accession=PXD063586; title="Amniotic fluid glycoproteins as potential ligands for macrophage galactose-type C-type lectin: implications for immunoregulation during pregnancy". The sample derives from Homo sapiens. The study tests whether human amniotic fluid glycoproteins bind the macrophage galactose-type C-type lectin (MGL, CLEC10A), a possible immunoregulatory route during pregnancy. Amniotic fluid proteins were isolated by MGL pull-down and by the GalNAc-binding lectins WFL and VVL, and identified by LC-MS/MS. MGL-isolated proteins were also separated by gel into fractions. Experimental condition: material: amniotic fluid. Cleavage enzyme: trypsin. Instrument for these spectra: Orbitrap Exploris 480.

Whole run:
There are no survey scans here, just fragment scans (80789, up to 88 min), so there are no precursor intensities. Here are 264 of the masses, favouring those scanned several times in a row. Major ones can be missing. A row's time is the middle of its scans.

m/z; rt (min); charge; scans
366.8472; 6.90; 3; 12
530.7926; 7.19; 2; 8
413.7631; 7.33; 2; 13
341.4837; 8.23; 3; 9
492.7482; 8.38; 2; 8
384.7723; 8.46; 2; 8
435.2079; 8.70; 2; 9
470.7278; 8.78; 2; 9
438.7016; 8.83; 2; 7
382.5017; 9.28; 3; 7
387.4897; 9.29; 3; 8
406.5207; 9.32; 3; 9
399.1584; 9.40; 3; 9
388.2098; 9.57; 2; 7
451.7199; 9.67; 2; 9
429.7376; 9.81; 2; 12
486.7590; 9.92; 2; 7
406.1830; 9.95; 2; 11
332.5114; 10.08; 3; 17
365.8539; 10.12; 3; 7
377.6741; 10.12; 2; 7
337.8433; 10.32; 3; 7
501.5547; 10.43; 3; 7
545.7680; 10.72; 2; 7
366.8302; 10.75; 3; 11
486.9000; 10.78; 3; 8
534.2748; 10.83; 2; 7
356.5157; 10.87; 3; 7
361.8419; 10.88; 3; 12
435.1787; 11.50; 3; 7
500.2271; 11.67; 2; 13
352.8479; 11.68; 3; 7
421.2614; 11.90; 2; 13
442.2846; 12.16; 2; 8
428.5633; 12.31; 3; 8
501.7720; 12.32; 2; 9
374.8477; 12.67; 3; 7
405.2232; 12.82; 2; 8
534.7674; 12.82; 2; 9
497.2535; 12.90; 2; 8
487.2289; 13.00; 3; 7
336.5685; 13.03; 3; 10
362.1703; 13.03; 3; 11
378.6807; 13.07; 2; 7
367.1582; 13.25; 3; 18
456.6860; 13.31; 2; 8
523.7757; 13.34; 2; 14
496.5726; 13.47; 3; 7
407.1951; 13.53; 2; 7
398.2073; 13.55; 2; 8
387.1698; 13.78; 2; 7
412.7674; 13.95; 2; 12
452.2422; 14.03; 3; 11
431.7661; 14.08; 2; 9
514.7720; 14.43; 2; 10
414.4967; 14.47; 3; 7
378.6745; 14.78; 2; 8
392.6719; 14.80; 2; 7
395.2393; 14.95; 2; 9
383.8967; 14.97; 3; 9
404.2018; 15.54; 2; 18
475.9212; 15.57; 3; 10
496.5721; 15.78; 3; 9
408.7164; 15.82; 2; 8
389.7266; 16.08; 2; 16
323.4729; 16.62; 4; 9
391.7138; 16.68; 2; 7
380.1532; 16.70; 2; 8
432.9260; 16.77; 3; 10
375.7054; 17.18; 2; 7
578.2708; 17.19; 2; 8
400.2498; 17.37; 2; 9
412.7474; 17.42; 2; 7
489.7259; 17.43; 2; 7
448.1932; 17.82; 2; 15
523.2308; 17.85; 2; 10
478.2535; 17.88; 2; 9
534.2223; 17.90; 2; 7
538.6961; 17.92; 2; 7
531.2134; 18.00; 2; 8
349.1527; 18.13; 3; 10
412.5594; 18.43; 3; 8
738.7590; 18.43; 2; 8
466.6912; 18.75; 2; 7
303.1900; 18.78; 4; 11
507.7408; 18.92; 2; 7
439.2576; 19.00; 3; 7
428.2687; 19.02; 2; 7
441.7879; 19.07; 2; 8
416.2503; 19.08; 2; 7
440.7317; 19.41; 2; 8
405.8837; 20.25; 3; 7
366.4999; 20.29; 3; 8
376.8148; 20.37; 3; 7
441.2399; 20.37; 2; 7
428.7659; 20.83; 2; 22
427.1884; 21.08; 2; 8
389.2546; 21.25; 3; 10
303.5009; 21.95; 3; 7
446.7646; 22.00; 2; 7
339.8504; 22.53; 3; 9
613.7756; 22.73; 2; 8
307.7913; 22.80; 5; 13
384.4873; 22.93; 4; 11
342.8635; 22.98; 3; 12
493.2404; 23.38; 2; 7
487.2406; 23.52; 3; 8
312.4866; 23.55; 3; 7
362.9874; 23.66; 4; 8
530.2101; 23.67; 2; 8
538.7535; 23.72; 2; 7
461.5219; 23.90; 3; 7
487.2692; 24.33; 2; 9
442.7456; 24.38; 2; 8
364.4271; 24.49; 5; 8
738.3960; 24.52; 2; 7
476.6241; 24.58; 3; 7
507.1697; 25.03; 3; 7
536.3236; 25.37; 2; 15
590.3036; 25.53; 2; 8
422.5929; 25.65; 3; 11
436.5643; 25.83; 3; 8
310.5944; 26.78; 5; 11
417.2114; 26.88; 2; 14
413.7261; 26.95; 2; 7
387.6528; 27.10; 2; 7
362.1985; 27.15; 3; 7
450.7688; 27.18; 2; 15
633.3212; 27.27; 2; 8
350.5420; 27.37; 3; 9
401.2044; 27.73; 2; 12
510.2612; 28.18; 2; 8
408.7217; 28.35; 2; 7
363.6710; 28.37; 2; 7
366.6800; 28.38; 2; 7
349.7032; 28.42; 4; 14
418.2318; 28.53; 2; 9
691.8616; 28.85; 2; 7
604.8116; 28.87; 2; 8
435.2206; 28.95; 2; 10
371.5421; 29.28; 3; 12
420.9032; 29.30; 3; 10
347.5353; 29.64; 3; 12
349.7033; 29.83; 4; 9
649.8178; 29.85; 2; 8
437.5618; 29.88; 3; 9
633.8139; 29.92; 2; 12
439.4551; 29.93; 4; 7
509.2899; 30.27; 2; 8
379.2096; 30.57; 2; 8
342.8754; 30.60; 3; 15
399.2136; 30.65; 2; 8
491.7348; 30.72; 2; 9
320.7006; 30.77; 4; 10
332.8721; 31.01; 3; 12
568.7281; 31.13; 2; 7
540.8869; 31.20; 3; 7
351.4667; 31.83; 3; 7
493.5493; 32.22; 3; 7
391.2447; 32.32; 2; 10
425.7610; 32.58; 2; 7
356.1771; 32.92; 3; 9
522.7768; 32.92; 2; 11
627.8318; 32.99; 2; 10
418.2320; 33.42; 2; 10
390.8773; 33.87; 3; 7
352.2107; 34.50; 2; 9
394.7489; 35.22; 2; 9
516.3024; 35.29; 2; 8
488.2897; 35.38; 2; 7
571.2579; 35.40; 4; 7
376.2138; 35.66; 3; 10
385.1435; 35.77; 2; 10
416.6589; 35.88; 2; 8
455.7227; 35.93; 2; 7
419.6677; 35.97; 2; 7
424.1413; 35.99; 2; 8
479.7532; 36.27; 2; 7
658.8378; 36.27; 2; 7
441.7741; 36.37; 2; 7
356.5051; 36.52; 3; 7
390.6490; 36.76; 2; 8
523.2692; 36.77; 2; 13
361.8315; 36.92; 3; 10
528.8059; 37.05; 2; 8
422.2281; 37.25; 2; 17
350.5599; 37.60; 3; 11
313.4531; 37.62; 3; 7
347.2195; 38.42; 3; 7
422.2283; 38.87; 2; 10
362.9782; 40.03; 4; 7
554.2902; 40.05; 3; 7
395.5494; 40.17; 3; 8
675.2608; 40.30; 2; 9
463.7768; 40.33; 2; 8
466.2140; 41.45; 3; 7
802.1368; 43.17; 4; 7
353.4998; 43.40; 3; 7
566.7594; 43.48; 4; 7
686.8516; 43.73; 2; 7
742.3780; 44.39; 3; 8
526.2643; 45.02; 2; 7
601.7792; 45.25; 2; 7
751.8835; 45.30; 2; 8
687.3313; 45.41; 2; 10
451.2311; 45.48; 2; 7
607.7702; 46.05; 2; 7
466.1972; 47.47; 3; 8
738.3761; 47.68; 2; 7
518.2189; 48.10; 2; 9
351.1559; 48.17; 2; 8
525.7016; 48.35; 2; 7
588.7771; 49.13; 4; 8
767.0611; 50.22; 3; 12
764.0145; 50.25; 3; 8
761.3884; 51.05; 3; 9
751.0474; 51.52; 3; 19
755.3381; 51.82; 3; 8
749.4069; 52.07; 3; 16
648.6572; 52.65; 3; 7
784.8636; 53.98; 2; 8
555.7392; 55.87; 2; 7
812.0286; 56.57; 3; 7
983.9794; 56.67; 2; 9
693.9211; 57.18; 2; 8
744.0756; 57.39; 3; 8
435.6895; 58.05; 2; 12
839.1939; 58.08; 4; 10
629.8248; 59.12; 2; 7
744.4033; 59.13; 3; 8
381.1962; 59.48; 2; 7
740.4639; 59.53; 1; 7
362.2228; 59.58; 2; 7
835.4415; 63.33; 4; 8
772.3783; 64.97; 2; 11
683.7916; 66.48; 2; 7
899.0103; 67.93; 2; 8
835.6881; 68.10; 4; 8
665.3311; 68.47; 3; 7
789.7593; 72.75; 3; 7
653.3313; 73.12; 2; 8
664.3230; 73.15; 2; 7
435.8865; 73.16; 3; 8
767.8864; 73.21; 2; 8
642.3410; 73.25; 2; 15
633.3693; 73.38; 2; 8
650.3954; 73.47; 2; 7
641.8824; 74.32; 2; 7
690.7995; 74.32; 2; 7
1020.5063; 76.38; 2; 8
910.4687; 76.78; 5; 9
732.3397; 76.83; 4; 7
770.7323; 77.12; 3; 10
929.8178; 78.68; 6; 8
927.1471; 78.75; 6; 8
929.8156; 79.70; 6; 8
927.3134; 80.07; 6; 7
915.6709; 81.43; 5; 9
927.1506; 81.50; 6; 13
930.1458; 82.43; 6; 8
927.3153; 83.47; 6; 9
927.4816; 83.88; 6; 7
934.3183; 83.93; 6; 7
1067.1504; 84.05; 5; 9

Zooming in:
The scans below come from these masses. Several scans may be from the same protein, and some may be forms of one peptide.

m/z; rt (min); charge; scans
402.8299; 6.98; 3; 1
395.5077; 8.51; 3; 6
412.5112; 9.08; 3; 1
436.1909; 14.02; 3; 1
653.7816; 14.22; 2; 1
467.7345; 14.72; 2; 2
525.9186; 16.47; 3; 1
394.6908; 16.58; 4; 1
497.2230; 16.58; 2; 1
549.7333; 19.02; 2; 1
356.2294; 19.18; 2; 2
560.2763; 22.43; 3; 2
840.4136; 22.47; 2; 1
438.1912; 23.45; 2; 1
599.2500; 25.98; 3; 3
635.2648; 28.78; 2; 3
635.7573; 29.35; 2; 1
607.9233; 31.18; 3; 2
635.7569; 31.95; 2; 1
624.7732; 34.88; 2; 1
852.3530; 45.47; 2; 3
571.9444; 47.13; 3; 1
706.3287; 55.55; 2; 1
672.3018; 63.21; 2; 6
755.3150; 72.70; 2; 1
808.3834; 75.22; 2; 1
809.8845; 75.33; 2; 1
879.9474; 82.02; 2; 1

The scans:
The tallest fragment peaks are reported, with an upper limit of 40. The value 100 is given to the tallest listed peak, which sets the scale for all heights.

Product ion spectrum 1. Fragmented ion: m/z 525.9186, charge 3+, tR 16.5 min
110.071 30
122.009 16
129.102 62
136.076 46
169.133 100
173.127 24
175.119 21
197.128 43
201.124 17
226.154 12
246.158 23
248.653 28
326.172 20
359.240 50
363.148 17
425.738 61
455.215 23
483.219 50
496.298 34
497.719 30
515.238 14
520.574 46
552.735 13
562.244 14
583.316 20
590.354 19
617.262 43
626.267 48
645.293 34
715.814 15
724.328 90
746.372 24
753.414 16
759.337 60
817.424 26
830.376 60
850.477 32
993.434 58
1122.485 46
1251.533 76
What it could be:
#1 KPVEEYANC[+45.9877]HLAR: 99%
Peak annotations: y(1) (175.119), y(2) (246.158), y(3) (359.240), y(4) (496.298), y(4)(2+) (248.653), y(5) (645.293), y(6) (759.337), y(7) (830.376), y(8) (993.434), y(9) (1122.485), y(10) (1251.533), y(10)(2+) (626.267), y(12)(2+) (724.328), y(12)(3+) (483.219), b(2) (226.154), b(5) (583.316), b(6) (746.372), y(9)-H2O(2+) (552.735), y(10)-H2O(2+) (617.262), y(12)-NH3(2+) (715.814), internal PV-CO (169.133), internal PV (197.128), internal PVE (326.172), internal PVEE (455.215), immonium H (110.071), immonium Y (136.076)

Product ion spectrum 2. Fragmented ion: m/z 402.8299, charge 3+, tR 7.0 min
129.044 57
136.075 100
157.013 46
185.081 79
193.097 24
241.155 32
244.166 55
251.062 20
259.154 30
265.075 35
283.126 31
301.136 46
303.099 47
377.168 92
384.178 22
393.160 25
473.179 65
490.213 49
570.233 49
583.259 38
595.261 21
What it could be:
#1 YHGDPM[+15.9949]PC[+45.9877]PK: 99%
Peak annotations: y(2) (244.166), y(3) (393.160), y(4) (490.213), b(4) (473.179), b(5) (570.233), immonium Y (136.075)

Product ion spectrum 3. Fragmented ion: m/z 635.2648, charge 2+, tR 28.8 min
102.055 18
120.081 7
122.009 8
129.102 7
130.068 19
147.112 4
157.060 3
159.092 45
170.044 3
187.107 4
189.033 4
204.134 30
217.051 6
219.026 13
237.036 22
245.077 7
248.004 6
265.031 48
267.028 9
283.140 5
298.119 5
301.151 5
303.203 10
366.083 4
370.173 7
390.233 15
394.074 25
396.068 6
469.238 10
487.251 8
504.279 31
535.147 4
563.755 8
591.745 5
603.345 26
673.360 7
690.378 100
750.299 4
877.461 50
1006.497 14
What it could be:
#1 C[+45.9877]DEWSVNSVGK: 99%
Peak annotations: y(1) (147.112), y(2) (204.134), y(3) (303.203), y(4) (390.233), y(5) (504.279), y(6) (603.345), y(7) (690.378), b(2) (265.031), b(3) (394.074), y(1)-H2O (129.102), y(2)-NH3 (187.107), y(5)-NH3 (487.251), a(1) (122.009), a(2) (237.036), a(3) (366.083), internal DE (245.077), internal SVN-H2O (283.140), internal SVN (301.151), immonium E (102.055), immonium W (159.092)

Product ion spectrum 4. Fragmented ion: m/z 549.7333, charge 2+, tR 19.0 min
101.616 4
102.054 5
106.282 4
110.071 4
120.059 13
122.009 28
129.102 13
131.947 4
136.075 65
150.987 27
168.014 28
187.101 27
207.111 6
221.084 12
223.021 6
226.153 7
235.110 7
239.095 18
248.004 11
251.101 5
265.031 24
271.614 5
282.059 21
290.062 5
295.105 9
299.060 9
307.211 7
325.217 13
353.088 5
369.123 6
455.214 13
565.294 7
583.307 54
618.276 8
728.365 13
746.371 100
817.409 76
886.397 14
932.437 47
Relative to scan 1, this peptide measures about 477.28 Da lighter. The peaks in common include that scan's b(2), b(5) and b(6). Shifted by that mass: that scan's y(5) to 168.014 (y(1) here), y(6) to 282.059 (y(2) here), y(7) to 353.088 (y(3) here).
What it could be:
#1 KPVEEYANC[+45.9877]: 99%
Peak annotations: y(1) (168.014), y(2) (282.059), y(3) (353.088), b(2) (226.153), b(5) (583.307), b(6) (746.371), b(7) (817.409), y(2)-NH3 (265.031), b(3)-H2O (307.211), b(5)-H2O (565.294), b(6)-H2O (728.365), internal PVEE (455.214), internal PVEEY (618.276), immonium E (102.054), immonium Y (136.075)

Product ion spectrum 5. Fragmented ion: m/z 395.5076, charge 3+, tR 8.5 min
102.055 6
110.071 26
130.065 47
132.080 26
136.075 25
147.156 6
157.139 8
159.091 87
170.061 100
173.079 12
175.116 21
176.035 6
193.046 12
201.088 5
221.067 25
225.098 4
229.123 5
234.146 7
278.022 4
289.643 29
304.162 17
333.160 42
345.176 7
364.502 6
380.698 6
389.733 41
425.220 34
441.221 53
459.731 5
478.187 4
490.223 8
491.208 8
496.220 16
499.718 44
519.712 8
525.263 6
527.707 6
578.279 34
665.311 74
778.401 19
What it could be:
#1 WC[+45.9877]ALSHHER: 99%
Peak annotations: y(2) (304.162), y(3) (441.221), y(4) (578.279), y(4)(2+) (289.643), y(5) (665.311), y(5)(2+) (333.160), y(6) (778.401), y(7)(2+) (425.220), y(8)(2+) (499.718), y(6)-H2O(2+) (380.698), y(8)-NH3(2+) (491.208), internal SH (225.098), immonium E (102.055), immonium H (110.071), immonium W (159.091)

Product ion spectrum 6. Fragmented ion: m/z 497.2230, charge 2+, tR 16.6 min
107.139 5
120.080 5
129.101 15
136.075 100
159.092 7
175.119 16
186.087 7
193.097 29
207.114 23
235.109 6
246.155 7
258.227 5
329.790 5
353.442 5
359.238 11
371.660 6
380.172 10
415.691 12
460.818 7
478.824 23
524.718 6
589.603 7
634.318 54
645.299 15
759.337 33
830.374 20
Against scan 1, the neutral mass is about 582.30 Da lighter. The peaks in common include scan 1's y(1), y(2), y(3), y(5), y(6) and y(7).
What it could be:
#1 YANC[+45.9877]HLAR: 99%
Peak annotations: y(1) (175.119), y(2) (246.155), y(3) (359.238), y(5) (645.299), y(6) (759.337), y(6)(2+) (380.172), y(7) (830.374), y(7)(2+) (415.691), b(2) (235.109), y(6)-NH3(2+) (371.660), a(2) (207.114), internal AN (186.087), immonium Y (136.075)

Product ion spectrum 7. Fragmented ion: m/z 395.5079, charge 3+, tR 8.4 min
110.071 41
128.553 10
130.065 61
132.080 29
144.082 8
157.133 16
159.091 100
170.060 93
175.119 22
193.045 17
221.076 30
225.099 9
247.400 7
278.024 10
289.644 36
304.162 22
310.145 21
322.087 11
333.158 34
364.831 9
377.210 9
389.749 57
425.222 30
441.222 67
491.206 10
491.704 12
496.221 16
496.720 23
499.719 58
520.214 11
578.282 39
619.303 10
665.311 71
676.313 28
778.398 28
Same precursor as scan 5 and at about the same time. The peaks in common include that scan's y(3), y(4), y(4)(2+), y(5), y(5)(2+), y(6), y(7)(2+) and y(8)(2+).
What it could be:
#1 WC[+45.9877]ALSHHER: 99%
Peak annotations: y(1) (175.119), y(2) (304.162), y(3) (441.222), y(4) (578.282), y(4)(2+) (289.644), y(5) (665.311), y(5)(2+) (333.158), y(6) (778.398), y(7)(2+) (425.222), y(8)(2+) (499.719), b(4) (520.214), y(8)-NH3(2+) (491.206), internal SH (225.099), immonium H (110.071), immonium W (159.091), y(8)-NH3(2+) iso1 (491.704)

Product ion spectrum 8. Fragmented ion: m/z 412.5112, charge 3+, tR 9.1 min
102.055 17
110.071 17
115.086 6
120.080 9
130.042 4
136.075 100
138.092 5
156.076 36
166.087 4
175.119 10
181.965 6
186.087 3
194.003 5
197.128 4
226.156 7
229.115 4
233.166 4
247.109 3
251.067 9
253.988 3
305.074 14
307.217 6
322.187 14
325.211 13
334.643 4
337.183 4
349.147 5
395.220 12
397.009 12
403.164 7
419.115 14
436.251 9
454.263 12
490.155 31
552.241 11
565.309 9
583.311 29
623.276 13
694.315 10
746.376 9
Relative to scan 4, the neutral mass is about 137.06 Da heavier. Recurring here: that scan's b(2), b(5) and b(6). Moved by the same mass: that scan's y(1) to 305.074 (y(2) here), y(2) to 419.115 (y(3) here), y(3) to 490.155 (y(4) here).
What it could be:
#1 KPVEEYANC[+45.9877]H: 99%
Peak annotations: y(1) (156.076), y(2) (305.074), y(3) (419.115), y(4) (490.155), b(2) (226.156), b(4) (454.263), b(5) (583.311), b(6) (746.376), b(3)-H2O (307.217), b(4)-H2O (436.251), b(5)-H2O (565.309), internal AN (186.087), internal PV (197.128), immonium E (102.055), immonium H (110.071), immonium Y (136.075)

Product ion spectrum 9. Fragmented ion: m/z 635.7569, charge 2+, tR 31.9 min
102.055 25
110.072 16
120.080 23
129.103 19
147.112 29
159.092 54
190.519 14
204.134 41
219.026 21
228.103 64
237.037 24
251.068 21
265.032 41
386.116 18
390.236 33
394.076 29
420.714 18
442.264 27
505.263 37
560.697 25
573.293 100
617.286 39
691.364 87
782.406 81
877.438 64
Against scan 3, this peptide measures about 0.98 Da heavier. Shared peaks include that scan's b(2), b(3), y(1), y(2) and y(4). Moved by the same mass: scan 3's y(5) to 505.263, y(7) to 691.364.
What it could be:
#1 C[+45.9877]DEWSVN[+0.9840]SVGK: 99%
Peak annotations: y(1) (147.112), y(2) (204.134), y(4) (390.236), y(5) (505.263), y(7) (691.364), y(8) (877.438), b(2) (265.032), b(3) (394.076), y(1)-H2O (129.103), a(2) (237.037), immonium E (102.055), immonium W (159.092)

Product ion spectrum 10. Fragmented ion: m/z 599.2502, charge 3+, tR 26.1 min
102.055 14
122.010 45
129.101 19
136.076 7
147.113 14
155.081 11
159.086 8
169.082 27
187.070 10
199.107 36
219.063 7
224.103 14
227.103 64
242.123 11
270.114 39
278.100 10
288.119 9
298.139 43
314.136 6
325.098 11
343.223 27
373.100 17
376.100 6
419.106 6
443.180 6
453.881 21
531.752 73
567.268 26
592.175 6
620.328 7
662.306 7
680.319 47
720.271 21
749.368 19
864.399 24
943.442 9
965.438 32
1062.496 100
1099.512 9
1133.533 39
What it could be:
#1 EGTC[+45.9877]PEAPTDEC[+45.9877]KPVK: 99%
Peak annotations: y(1) (147.113), y(5) (620.328), y(6) (749.368), y(7) (864.399), y(8) (965.438), y(9) (1062.496), y(9)(2+) (531.752), y(10) (1133.533), y(10)(2+) (567.268), y(12)(2+) (680.319), b(2) (187.070), b(3) (288.119), y(1)-H2O (129.101), b(4)-H2O (419.106), a(1) (102.055), internal PT (199.107), internal PE (227.103), internal C[+45.9877]K (278.100), internal PEA (298.139), internal PTD (314.136), internal C[+45.9877]PE (376.100), internal PTDE (443.180), internal PTDEC[+45.9877] (592.175), internal PTDEC[+45.9877]K (720.271)

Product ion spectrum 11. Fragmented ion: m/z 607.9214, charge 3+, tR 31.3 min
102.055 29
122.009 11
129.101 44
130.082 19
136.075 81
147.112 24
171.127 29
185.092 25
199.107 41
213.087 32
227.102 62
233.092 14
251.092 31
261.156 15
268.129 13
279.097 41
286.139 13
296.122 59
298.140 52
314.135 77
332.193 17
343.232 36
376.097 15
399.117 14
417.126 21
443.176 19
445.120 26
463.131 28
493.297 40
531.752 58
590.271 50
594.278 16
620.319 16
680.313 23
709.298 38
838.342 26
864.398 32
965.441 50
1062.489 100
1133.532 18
Relative to scan 10, this peptide measures about 26.01 Da heavier. Shared peaks include that scan's y(1), y(5), y(7), y(8), y(9), y(9)(2+), y(10) and y(12)(2+). Shifted by that mass: that scan's b(2) to 213.087, b(3) to 314.135.
What it could be:
#1 [+26.0157]-EGTC[+45.9877]PEAPTDEC[+45.9877]KPVK: 90%
Peak annotations: y(1) (147.112), y(3) (343.232), y(5) (620.319), y(7) (864.398), y(8) (965.441), y(9) (1062.489), y(9)(2+) (531.752), y(10) (1133.532), y(12)(2+) (680.313), b(2) (213.087), b(3) (314.135), b(4) (463.131), y(1)-H2O (129.101), b(3)-H2O (296.122), b(4)-H2O (445.120), a(2) (185.092), a(3) (286.139), internal PT (199.107), internal PE (227.102), internal PEA (298.140), internal C[+45.9877]PE (376.097), internal PTDE (443.176), immonium E (102.055)

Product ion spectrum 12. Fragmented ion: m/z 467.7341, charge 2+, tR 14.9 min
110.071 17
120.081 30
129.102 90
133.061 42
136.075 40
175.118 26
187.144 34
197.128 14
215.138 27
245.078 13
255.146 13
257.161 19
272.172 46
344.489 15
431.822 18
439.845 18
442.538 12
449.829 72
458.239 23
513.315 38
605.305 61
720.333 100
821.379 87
What it could be:
#1 ITDFGEPR: 99%
Peak annotations: y(1) (175.118), y(2) (272.172), y(4) (458.239), y(5) (605.305), y(6) (720.333), y(7) (821.379), b(2) (215.138), y(2)-NH3 (255.146), b(2)-H2O (197.128), a(2) (187.144), immonium F (120.081)

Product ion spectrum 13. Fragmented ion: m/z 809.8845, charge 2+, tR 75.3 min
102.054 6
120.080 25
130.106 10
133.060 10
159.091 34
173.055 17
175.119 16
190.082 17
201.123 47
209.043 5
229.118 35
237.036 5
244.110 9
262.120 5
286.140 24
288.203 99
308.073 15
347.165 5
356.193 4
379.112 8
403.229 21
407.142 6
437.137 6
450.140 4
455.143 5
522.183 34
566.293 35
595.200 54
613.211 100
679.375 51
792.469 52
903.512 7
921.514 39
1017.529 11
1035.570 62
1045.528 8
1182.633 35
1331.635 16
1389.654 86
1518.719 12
What it could be:
#1 VEGC[+45.9877]FNQ[+0.9840]LLYDIR picked at isotope +2: 75%
#2 VEGC[+45.9877]FN[+0.9840]QLLYDIR picked at isotope +2: 10%
Peak annotations (first sequence): y(1) (175.119), y(2) (288.203), y(3) (403.229), y(4) (566.293), y(5) (679.375), y(6) (792.469), b(2) (229.118), b(3) (286.140), y(8)-H2O (1017.529), a(2) (201.123), internal FN (262.120), immonium E (102.054), immonium F (120.080)

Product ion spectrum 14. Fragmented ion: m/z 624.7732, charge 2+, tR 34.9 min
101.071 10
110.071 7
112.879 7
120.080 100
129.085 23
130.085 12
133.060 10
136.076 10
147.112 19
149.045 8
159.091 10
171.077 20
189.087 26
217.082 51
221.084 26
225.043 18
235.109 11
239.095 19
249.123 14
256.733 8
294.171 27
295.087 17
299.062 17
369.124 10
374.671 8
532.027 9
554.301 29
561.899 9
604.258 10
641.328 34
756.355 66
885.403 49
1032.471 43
What it could be:
#1 TDFEDSPYFK: 99%
Peak annotations: y(1) (147.112), y(4) (554.301), y(5) (641.328), y(6) (756.355), y(7) (885.403), y(8) (1032.471), b(2) (217.082), y(1)-NH3 (130.085), a(2) (189.087), immonium F (120.080), immonium Y (136.076)

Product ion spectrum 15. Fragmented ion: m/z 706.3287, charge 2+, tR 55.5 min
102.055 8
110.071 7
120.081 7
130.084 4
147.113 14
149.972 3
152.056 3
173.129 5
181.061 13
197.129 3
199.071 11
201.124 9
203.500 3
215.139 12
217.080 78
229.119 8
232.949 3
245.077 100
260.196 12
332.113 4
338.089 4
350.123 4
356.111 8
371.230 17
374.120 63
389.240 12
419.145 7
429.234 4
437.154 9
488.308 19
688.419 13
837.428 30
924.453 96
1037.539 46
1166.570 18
What it could be:
#1 DEELSC[+45.9877]TVVELK picked at isotope +1: 99%
Peak annotations: y(1) (147.113), y(2) (260.196), y(3) (389.240), y(4) (488.308), y(6) (688.419), y(7) (837.428), y(8) (924.453), y(9) (1037.539), y(10) (1166.570), b(2) (245.077), b(3) (374.120), y(1)-NH3 (130.084), y(3)-H2O (371.230), b(3)-H2O (356.111), a(2) (217.080), internal LS-CO (173.129), internal LS (201.124), internal VE (229.119), internal LSC[+45.9877]-H2O (332.113), internal LSC[+45.9877] (350.123), internal TVVE (429.234), internal SC[+45.9877]TV (437.154), immonium E (102.055)

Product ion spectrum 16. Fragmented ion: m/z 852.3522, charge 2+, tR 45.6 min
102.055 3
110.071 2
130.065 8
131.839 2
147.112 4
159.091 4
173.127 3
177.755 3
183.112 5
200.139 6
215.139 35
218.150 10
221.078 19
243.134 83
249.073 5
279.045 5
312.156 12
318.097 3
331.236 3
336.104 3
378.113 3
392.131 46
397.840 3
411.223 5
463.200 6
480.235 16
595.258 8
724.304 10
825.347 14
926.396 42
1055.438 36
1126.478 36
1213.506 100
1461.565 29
What it could be:
#1 IEC[+45.9877]VSAETTEDC[+45.9877]IAK: 99%
Peak annotations: y(1) (147.112), y(2) (218.150), y(3) (331.236), y(4) (480.235), y(5) (595.258), y(6) (724.304), y(7) (825.347), y(8) (926.396), y(9) (1055.438), y(10) (1126.478), y(11) (1213.506), y(13) (1461.565), b(2) (243.134), b(3) (392.131), y(2)-H2O (200.139), y(4)-NH3 (463.200), a(2) (215.139), internal C[+45.9877]V-CO (221.078), internal C[+45.9877]V (249.073), internal EC[+45.9877] (279.045), internal C[+45.9877]VS (336.104), internal EC[+45.9877]V (378.113), immonium E (102.055)

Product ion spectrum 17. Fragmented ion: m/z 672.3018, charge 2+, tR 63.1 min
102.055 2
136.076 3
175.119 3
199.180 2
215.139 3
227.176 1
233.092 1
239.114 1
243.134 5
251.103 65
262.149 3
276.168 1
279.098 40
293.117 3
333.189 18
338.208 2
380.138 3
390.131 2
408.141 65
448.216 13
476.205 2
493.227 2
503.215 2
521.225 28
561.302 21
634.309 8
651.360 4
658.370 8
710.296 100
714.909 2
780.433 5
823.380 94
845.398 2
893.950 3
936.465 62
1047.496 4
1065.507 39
What it could be:
#1 DYELLC[+45.9877]LDGTR: 99%
Peak annotations: y(1) (175.119), y(2) (276.168), y(3) (333.189), y(4) (448.216), y(5) (561.302), y(6) (710.296), y(7) (823.380), y(8) (936.465), y(9) (1065.507), b(2) (279.098), b(3) (408.141), b(4) (521.225), b(5) (634.309), y(9)-H2O (1047.496), b(3)-H2O (390.131), b(4)-H2O (503.215), a(2) (251.103), a(4) (493.227), internal LL-CO (199.180), internal EL-CO (215.139), internal LL (227.176), internal EL (243.134), immonium E (102.055), immonium Y (136.076)

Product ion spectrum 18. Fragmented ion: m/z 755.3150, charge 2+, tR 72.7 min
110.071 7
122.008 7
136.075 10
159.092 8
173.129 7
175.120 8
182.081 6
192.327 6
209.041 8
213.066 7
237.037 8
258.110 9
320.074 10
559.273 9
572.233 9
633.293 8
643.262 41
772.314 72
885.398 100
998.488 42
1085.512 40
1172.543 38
What it could be:
#1 C[+45.9877]STSSLLEAC[+45.9877]TFR: 99%
Peak annotations: y(1) (175.120), y(4) (572.233), y(5) (643.262), y(6) (772.314), y(7) (885.398), y(8) (998.488), y(9) (1085.512), y(10) (1172.543), b(2) (237.037), b(3)-H2O (320.074), a(1) (122.008), a(2) (209.041)

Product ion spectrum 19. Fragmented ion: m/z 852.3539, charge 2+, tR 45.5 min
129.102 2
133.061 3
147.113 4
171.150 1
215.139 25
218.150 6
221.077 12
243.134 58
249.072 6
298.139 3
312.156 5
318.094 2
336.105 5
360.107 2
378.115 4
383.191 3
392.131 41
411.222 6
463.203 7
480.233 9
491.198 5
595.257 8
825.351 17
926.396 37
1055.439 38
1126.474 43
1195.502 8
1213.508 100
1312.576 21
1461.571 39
The same precursor as scan 16 and at about the same time. Recurring here: scan 16's y(4), y(5), y(7), y(8), y(9), y(10), y(11) and y(13).
What it could be:
#1 IEC[+45.9877]VSAETTEDC[+45.9877]IAK: 99%
Peak annotations: y(1) (147.113), y(2) (218.150), y(4) (480.233), y(5) (595.257), y(7) (825.351), y(8) (926.396), y(9) (1055.439), y(10) (1126.474), y(11) (1213.508), y(12) (1312.576), y(13) (1461.571), b(2) (243.134), b(3) (392.131), b(4) (491.198), y(1)-H2O (129.102), y(4)-NH3 (463.203), y(11)-H2O (1195.502), a(2) (215.139), internal C[+45.9877]V-CO (221.077), internal C[+45.9877]V (249.072), internal C[+45.9877]VS-H2O (318.094), internal C[+45.9877]VS (336.105), internal EC[+45.9877]V-H2O (360.107), internal EC[+45.9877]V (378.115)

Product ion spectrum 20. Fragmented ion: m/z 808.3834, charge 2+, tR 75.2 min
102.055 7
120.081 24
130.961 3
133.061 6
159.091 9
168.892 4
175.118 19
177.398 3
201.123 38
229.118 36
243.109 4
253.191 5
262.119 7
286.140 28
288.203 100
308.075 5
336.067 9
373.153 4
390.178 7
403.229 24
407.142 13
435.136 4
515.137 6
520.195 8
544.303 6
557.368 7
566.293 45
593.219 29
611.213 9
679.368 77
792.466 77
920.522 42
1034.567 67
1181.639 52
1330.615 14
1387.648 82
What it could be:
#1 VEGC[+45.9877]FNQLLYDIR: 99%
Peak annotations: y(1) (175.118), y(2) (288.203), y(3) (403.229), y(4) (566.293), y(5) (679.368), y(6) (792.466), y(7) (920.522), y(8) (1034.567), y(9) (1181.639), y(10) (1330.615), y(11) (1387.648), b(2) (229.118), b(3) (286.140), b(4) (435.136), a(2) (201.123), a(4) (407.142), internal NQ (243.109), internal FN (262.119), internal EGC[+45.9877] (336.067), internal FNQ (390.178), immonium E (102.055), immonium F (120.081)

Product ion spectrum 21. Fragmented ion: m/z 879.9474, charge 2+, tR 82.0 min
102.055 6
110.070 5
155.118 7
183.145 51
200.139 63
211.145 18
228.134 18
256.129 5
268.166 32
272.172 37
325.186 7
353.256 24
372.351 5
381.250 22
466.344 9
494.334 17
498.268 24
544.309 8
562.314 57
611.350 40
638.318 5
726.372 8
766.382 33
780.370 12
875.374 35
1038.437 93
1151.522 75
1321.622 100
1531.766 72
What it could be:
#1 NIPIGLLYC[+45.9877]DLPEPR: 99%
Peak annotations: y(2) (272.172), y(4) (498.268), y(5) (611.350), y(6) (726.372), y(7) (875.374), y(8) (1038.437), y(9) (1151.522), y(11) (1321.622), y(13) (1531.766), y(13)(2+) (766.382), b(2) (228.134), b(3) (325.186), a(2) (200.139), internal IP (211.145), internal PIG (268.166), internal IPIG (381.250), internal PIGLL (494.334), immonium E (102.055)

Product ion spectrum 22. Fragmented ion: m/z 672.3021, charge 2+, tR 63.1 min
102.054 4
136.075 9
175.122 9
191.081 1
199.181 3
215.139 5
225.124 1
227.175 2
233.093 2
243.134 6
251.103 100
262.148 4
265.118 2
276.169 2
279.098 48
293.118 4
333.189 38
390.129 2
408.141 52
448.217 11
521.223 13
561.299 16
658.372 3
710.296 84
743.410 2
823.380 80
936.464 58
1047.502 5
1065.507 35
Same precursor as scan 17 and at about the same time. Recurring here: scan 17's y(2), y(3), y(4), y(5), y(6), y(7), y(8) and y(9).
What it could be:
#1 DYELLC[+45.9877]LDGTR: 99%
Peak annotations: y(2) (276.169), y(3) (333.189), y(4) (448.217), y(5) (561.299), y(6) (710.296), y(7) (823.380), y(8) (936.464), y(9) (1065.507), b(2) (279.098), b(3) (408.141), b(4) (521.223), y(9)-H2O (1047.502), b(3)-H2O (390.129), a(2) (251.103), internal LL-CO (199.181), internal EL-CO (215.139), internal EL-H2O (225.124), internal LL (227.175), internal EL (243.134), immonium E (102.054), immonium Y (136.075)

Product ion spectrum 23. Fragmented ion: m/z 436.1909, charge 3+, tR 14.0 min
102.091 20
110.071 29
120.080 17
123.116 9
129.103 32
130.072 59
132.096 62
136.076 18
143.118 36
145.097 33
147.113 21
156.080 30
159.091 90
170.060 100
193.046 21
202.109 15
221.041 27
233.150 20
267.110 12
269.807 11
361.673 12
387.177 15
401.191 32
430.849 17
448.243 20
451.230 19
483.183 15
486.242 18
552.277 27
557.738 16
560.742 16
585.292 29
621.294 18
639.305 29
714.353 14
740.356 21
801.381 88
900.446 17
What it could be:
#1 WC[+45.9877]AVSEHEATK: 99%
Peak annotations: y(1) (147.113), y(4) (448.243), y(5) (585.292), y(6) (714.353), y(7) (801.381), y(7)(2+) (401.191), y(8) (900.446), y(9)(2+) (486.242), y(10)(2+) (560.742), y(1)-H2O (129.103), internal SEHE (483.183), immonium H (110.071), immonium W (159.091)

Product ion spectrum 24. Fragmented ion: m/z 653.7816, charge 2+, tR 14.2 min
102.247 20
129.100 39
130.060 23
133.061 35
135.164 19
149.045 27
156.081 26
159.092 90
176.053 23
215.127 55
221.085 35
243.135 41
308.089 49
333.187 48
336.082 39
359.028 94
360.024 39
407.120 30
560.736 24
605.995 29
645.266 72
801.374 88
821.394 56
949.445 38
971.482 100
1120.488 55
What it could be:
#1 WC[+45.9877]AVSEHEATK: 90%
Peak annotations: y(7) (801.374), y(9) (971.482), y(10) (1120.488), y(10)(2+) (560.736), b(2) (336.082), b(3) (407.120), a(2) (308.089), p-NH3(2+) (645.266), immonium W (159.092)

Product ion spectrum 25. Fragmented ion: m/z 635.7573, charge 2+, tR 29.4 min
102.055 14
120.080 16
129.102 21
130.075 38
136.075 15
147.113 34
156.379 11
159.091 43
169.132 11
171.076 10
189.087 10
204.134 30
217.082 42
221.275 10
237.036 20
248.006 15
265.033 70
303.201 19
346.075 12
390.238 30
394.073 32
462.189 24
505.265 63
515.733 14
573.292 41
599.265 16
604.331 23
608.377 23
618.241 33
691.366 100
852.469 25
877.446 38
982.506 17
The same precursor as scan 9, but 3 min earlier. Recurring here: scan 9's b(2), b(3), y(1), y(2), y(4), y(5), y(7) and y(8).
What it could be:
#1 C[+45.9877]DEWSVN[+0.9840]SVGK: 99%
Peak annotations: y(1) (147.113), y(2) (204.134), y(3) (303.201), y(4) (390.238), y(5) (505.265), y(6) (604.331), y(7) (691.366), y(8) (877.446), b(2) (265.033), b(3) (394.073), y(1)-H2O (129.102), a(2) (237.036), immonium E (102.055), immonium W (159.091)

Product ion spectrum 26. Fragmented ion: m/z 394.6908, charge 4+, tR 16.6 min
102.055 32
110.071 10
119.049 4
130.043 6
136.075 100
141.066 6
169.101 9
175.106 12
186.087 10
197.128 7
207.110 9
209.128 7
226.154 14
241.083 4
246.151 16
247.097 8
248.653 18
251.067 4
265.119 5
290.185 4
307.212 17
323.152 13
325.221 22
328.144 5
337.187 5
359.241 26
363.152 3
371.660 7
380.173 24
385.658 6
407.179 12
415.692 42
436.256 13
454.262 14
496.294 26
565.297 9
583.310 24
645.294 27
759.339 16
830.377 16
Same neutral mass as scan 1, at another charge and at about the same time. Shared peaks include that scan's b(2), b(5), y(3), y(4), y(4)(2+), y(5), y(6) and y(7).
What it could be:
#1 KPVEEYANC[+45.9877]HLAR: 99%
Peak annotations: y(3) (359.241), y(4) (496.294), y(4)(2+) (248.653), y(5) (645.294), y(5)(2+) (323.152), y(6) (759.339), y(6)(2+) (380.173), y(7) (830.377), y(7)(2+) (415.692), b(2) (226.154), b(3) (325.221), b(4) (454.262), b(5) (583.310), y(6)-NH3(2+) (371.660), y(7)-NH3(2+) (407.179), b(2)-NH3 (209.128), b(3)-H2O (307.212), b(4)-H2O (436.256), b(5)-H2O (565.297), internal AN (186.087), internal PV (197.128), immonium E (102.055), immonium H (110.071), immonium Y (136.075)

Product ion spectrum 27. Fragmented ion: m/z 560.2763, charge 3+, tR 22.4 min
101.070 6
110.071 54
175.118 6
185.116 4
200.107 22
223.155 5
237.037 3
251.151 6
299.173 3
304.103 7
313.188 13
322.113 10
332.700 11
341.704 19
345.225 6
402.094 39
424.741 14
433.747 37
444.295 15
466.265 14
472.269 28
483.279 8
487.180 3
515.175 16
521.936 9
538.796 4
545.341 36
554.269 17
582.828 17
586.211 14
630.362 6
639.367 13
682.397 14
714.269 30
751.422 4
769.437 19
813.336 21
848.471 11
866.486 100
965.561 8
What it could be:
#1 DC[+45.9877]HLAQVPSHTVVAR: 99%
Peak annotations: y(1) (175.118), y(3) (345.225), y(4) (444.295), y(5) (545.341), y(6) (682.397), y(6)(2+) (341.704), y(7) (769.437), y(8) (866.486), y(8)(2+) (433.747), y(9) (965.561), y(9)(2+) (483.279), y(11)(2+) (582.828), y(12)(2+) (639.367), y(13)(3+) (472.269), y(14)(3+) (521.936), b(3) (402.094), b(4) (515.175), b(5) (586.211), b(6) (714.269), b(7) (813.336), y(6)-H2O(2+) (332.700), y(7)-H2O (751.422), y(8)-H2O (848.471), y(8)-H2O(2+) (424.741), y(10)-NH3(2+) (538.796), y(12)-H2O(2+) (630.362), a(2) (237.037), a(4) (487.180), p-H2O(3+) (554.269), internal HL-CO (223.155), internal HL (251.151), internal AQV (299.173), internal LAQ (313.188), immonium Q (101.070), immonium H (110.071)

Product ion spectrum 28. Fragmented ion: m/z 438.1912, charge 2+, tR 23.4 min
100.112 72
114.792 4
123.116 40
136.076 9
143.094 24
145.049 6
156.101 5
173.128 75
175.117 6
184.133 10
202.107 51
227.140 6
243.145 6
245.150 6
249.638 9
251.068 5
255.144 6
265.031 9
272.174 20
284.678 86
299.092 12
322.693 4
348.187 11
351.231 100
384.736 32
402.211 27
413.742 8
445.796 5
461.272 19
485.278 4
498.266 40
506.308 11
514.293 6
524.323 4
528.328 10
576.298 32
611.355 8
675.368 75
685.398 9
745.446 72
What it could be:
#1 C[+45.9877]DLPEPR: 45%
Peak annotations: y(1) (175.117), y(2) (272.174), y(4) (498.266), y(4)(2+) (249.638), y(5) (611.355), b(2) (265.031), y(2)-NH3 (255.144)

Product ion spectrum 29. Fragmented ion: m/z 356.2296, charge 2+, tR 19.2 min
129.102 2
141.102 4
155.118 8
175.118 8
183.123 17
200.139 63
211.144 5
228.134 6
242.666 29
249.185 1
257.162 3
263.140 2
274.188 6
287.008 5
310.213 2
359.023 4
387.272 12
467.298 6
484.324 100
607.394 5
What it could be:
#1 GGIPVLR: 50%
Peak annotations: y(1) (175.118), y(3) (387.272), y(4) (484.324), y(4)(2+) (242.666), b(3) (228.134), y(4)-NH3 (467.298), a(3) (200.139), internal IP (211.144), internal IPV (310.213)

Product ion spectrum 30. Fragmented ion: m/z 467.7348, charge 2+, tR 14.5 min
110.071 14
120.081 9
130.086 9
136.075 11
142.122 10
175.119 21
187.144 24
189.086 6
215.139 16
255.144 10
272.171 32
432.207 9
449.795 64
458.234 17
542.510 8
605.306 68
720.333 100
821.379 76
The same precursor as scan 12 and at about the same time. Shared peaks include scan 12's b(2), y(1), y(2), y(4), y(5), y(6) and y(7).
What it could be:
#1 ITDFGEPR: 99%
Peak annotations: y(1) (175.119), y(2) (272.171), y(4) (458.234), y(5) (605.306), y(6) (720.333), y(7) (821.379), b(2) (215.139), y(2)-NH3 (255.144), a(2) (187.144), immonium F (120.081)

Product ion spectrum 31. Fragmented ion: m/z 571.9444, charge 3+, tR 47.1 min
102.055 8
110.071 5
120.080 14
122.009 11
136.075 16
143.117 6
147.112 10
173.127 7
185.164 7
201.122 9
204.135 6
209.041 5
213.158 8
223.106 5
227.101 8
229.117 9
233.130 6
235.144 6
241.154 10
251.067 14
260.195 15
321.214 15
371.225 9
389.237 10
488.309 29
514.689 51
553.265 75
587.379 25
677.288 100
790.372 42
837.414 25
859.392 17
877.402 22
What it could be:
#1 FRDEELSC[+45.9877]TVVELK: 99%
Peak annotations: y(1) (147.112), y(2) (260.195), y(3) (389.237), y(4) (488.309), y(5) (587.379), y(7) (837.414), b(5) (677.288), b(6) (790.372), b(7) (877.402), y(3)-H2O (371.225), b(7)-H2O (859.392), internal LS-CO (173.127), internal LS (201.122), internal VE (229.117), immonium E (102.055), immonium F (120.080)

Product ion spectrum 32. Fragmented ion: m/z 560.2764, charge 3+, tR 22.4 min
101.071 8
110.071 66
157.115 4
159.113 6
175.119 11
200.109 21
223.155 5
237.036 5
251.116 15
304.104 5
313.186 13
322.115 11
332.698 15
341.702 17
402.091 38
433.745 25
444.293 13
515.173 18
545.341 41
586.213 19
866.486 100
The same precursor as scan 27 and at about the same time. The peaks in common include scan 27's b(4), b(5), y(1), y(4), y(5), y(6)(2+), y(8) and y(8)(2+).
What it could be:
#1 DC[+45.9877]HLAQVPSHTVVAR: 99%
Peak annotations: y(1) (175.119), y(4) (444.293), y(5) (545.341), y(6)(2+) (341.702), y(8) (866.486), y(8)(2+) (433.745), b(3) (402.091), b(4) (515.173), b(5) (586.213), y(6)-H2O(2+) (332.698), a(2) (237.036), internal LAQ (313.186), immonium Q (101.071), immonium H (110.071)

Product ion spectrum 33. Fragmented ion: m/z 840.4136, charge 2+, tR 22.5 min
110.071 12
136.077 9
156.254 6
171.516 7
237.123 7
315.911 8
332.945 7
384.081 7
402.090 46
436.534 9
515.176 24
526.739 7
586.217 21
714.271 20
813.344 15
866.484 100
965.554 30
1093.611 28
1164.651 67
What it could be:
#1 DC[+45.9877]HLAQVPSHTVVAR picked at isotope +1: 90%
Peak annotations: y(8) (866.484), y(9) (965.554), y(10) (1093.611), y(11) (1164.651), b(3) (402.090), b(4) (515.176), b(5) (586.217), b(6) (714.271), b(7) (813.344), b(3)-H2O (384.081), immonium H (110.071)

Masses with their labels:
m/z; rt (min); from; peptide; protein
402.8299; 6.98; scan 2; YHGDPM[+15.9949]PC[+45.9877]PK; C1S
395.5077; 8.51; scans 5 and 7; WC[+45.9877]ALSHHER; TF
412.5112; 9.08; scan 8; KPVEEYANC[+45.9877]H; TF
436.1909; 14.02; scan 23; WC[+45.9877]AVSEHEATK; TF
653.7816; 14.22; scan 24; WC[+45.9877]AVSEHEATK; TF
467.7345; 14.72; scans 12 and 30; ITDFGEPR; IL1RL1
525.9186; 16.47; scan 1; KPVEEYANC[+45.9877]HLAR; TF
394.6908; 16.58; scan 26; KPVEEYANC[+45.9877]HLAR; TF
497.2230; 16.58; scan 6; YANC[+45.9877]HLAR; TF
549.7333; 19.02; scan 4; KPVEEYANC[+45.9877]; TF
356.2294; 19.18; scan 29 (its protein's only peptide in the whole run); GGIPVLR (uncertain); FBXO10, if the peptide is right (rests on one peptide)
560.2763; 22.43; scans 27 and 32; DC[+45.9877]HLAQVPSHTVVAR; TF
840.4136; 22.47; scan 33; DC[+45.9877]HLAQVPSHTVVAR picked at isotope +1; TF
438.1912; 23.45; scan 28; C[+45.9877]DLPEPR (only a guess); TF, if the peptide is right
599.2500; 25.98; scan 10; EGTC[+45.9877]PEAPTDEC[+45.9877]KPVK; TF
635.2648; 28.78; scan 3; C[+45.9877]DEWSVNSVGK; TF
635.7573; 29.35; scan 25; C[+45.9877]DEWSVN[+0.9840]SVGK; TF
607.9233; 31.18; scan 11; [+26.0157]-EGTC[+45.9877]PEAPTDEC[+45.9877]KPVK; TF
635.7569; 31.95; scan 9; C[+45.9877]DEWSVN[+0.9840]SVGK; TF
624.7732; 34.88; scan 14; TDFEDSPYFK; TSPAN1
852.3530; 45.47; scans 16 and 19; IEC[+45.9877]VSAETTEDC[+45.9877]IAK; TF
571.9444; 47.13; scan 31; FRDEELSC[+45.9877]TVVELK; SERPINA3
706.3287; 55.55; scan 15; DEELSC[+45.9877]TVVELK picked at isotope +1; SERPINA3
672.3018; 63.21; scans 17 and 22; DYELLC[+45.9877]LDGTR; TF
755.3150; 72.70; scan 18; C[+45.9877]STSSLLEAC[+45.9877]TFR; TF
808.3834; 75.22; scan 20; VEGC[+45.9877]FNQLLYDIR; TSPAN1
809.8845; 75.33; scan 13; VEGC[+45.9877]FNQ[+0.9840]LLYDIR picked at isotope +2 (uncertain); TSPAN1
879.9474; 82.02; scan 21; NIPIGLLYC[+45.9877]DLPEPR; TF

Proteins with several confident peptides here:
- Scans 1, 3, 4, 5, 6, 7, 8, 9, 10, 11, 16, 17, 18, 19, 21, 22, 23, 24, 25, 26, 27, 32 and 33: 13 peptides of Serotransferrin (TF, P02787). These scans cover residues 27-37, 148-162, 259-273, 347-371, 374-399, 577-600 and 684-696 of its 698 residues. Scan 28 may belong here too.
- Scans 13, 14 and 20: 2 peptides of Tetraspanin-1 (TSPAN1, O60635). These scans cover residues 156-165 and 197-209 of its 241 residues.
- Scans 15 and 31: 2 peptides of Alpha-1-antichymotrypsin (SERPINA3, P01011). These scans cover residues 254-267 of its 423 residues.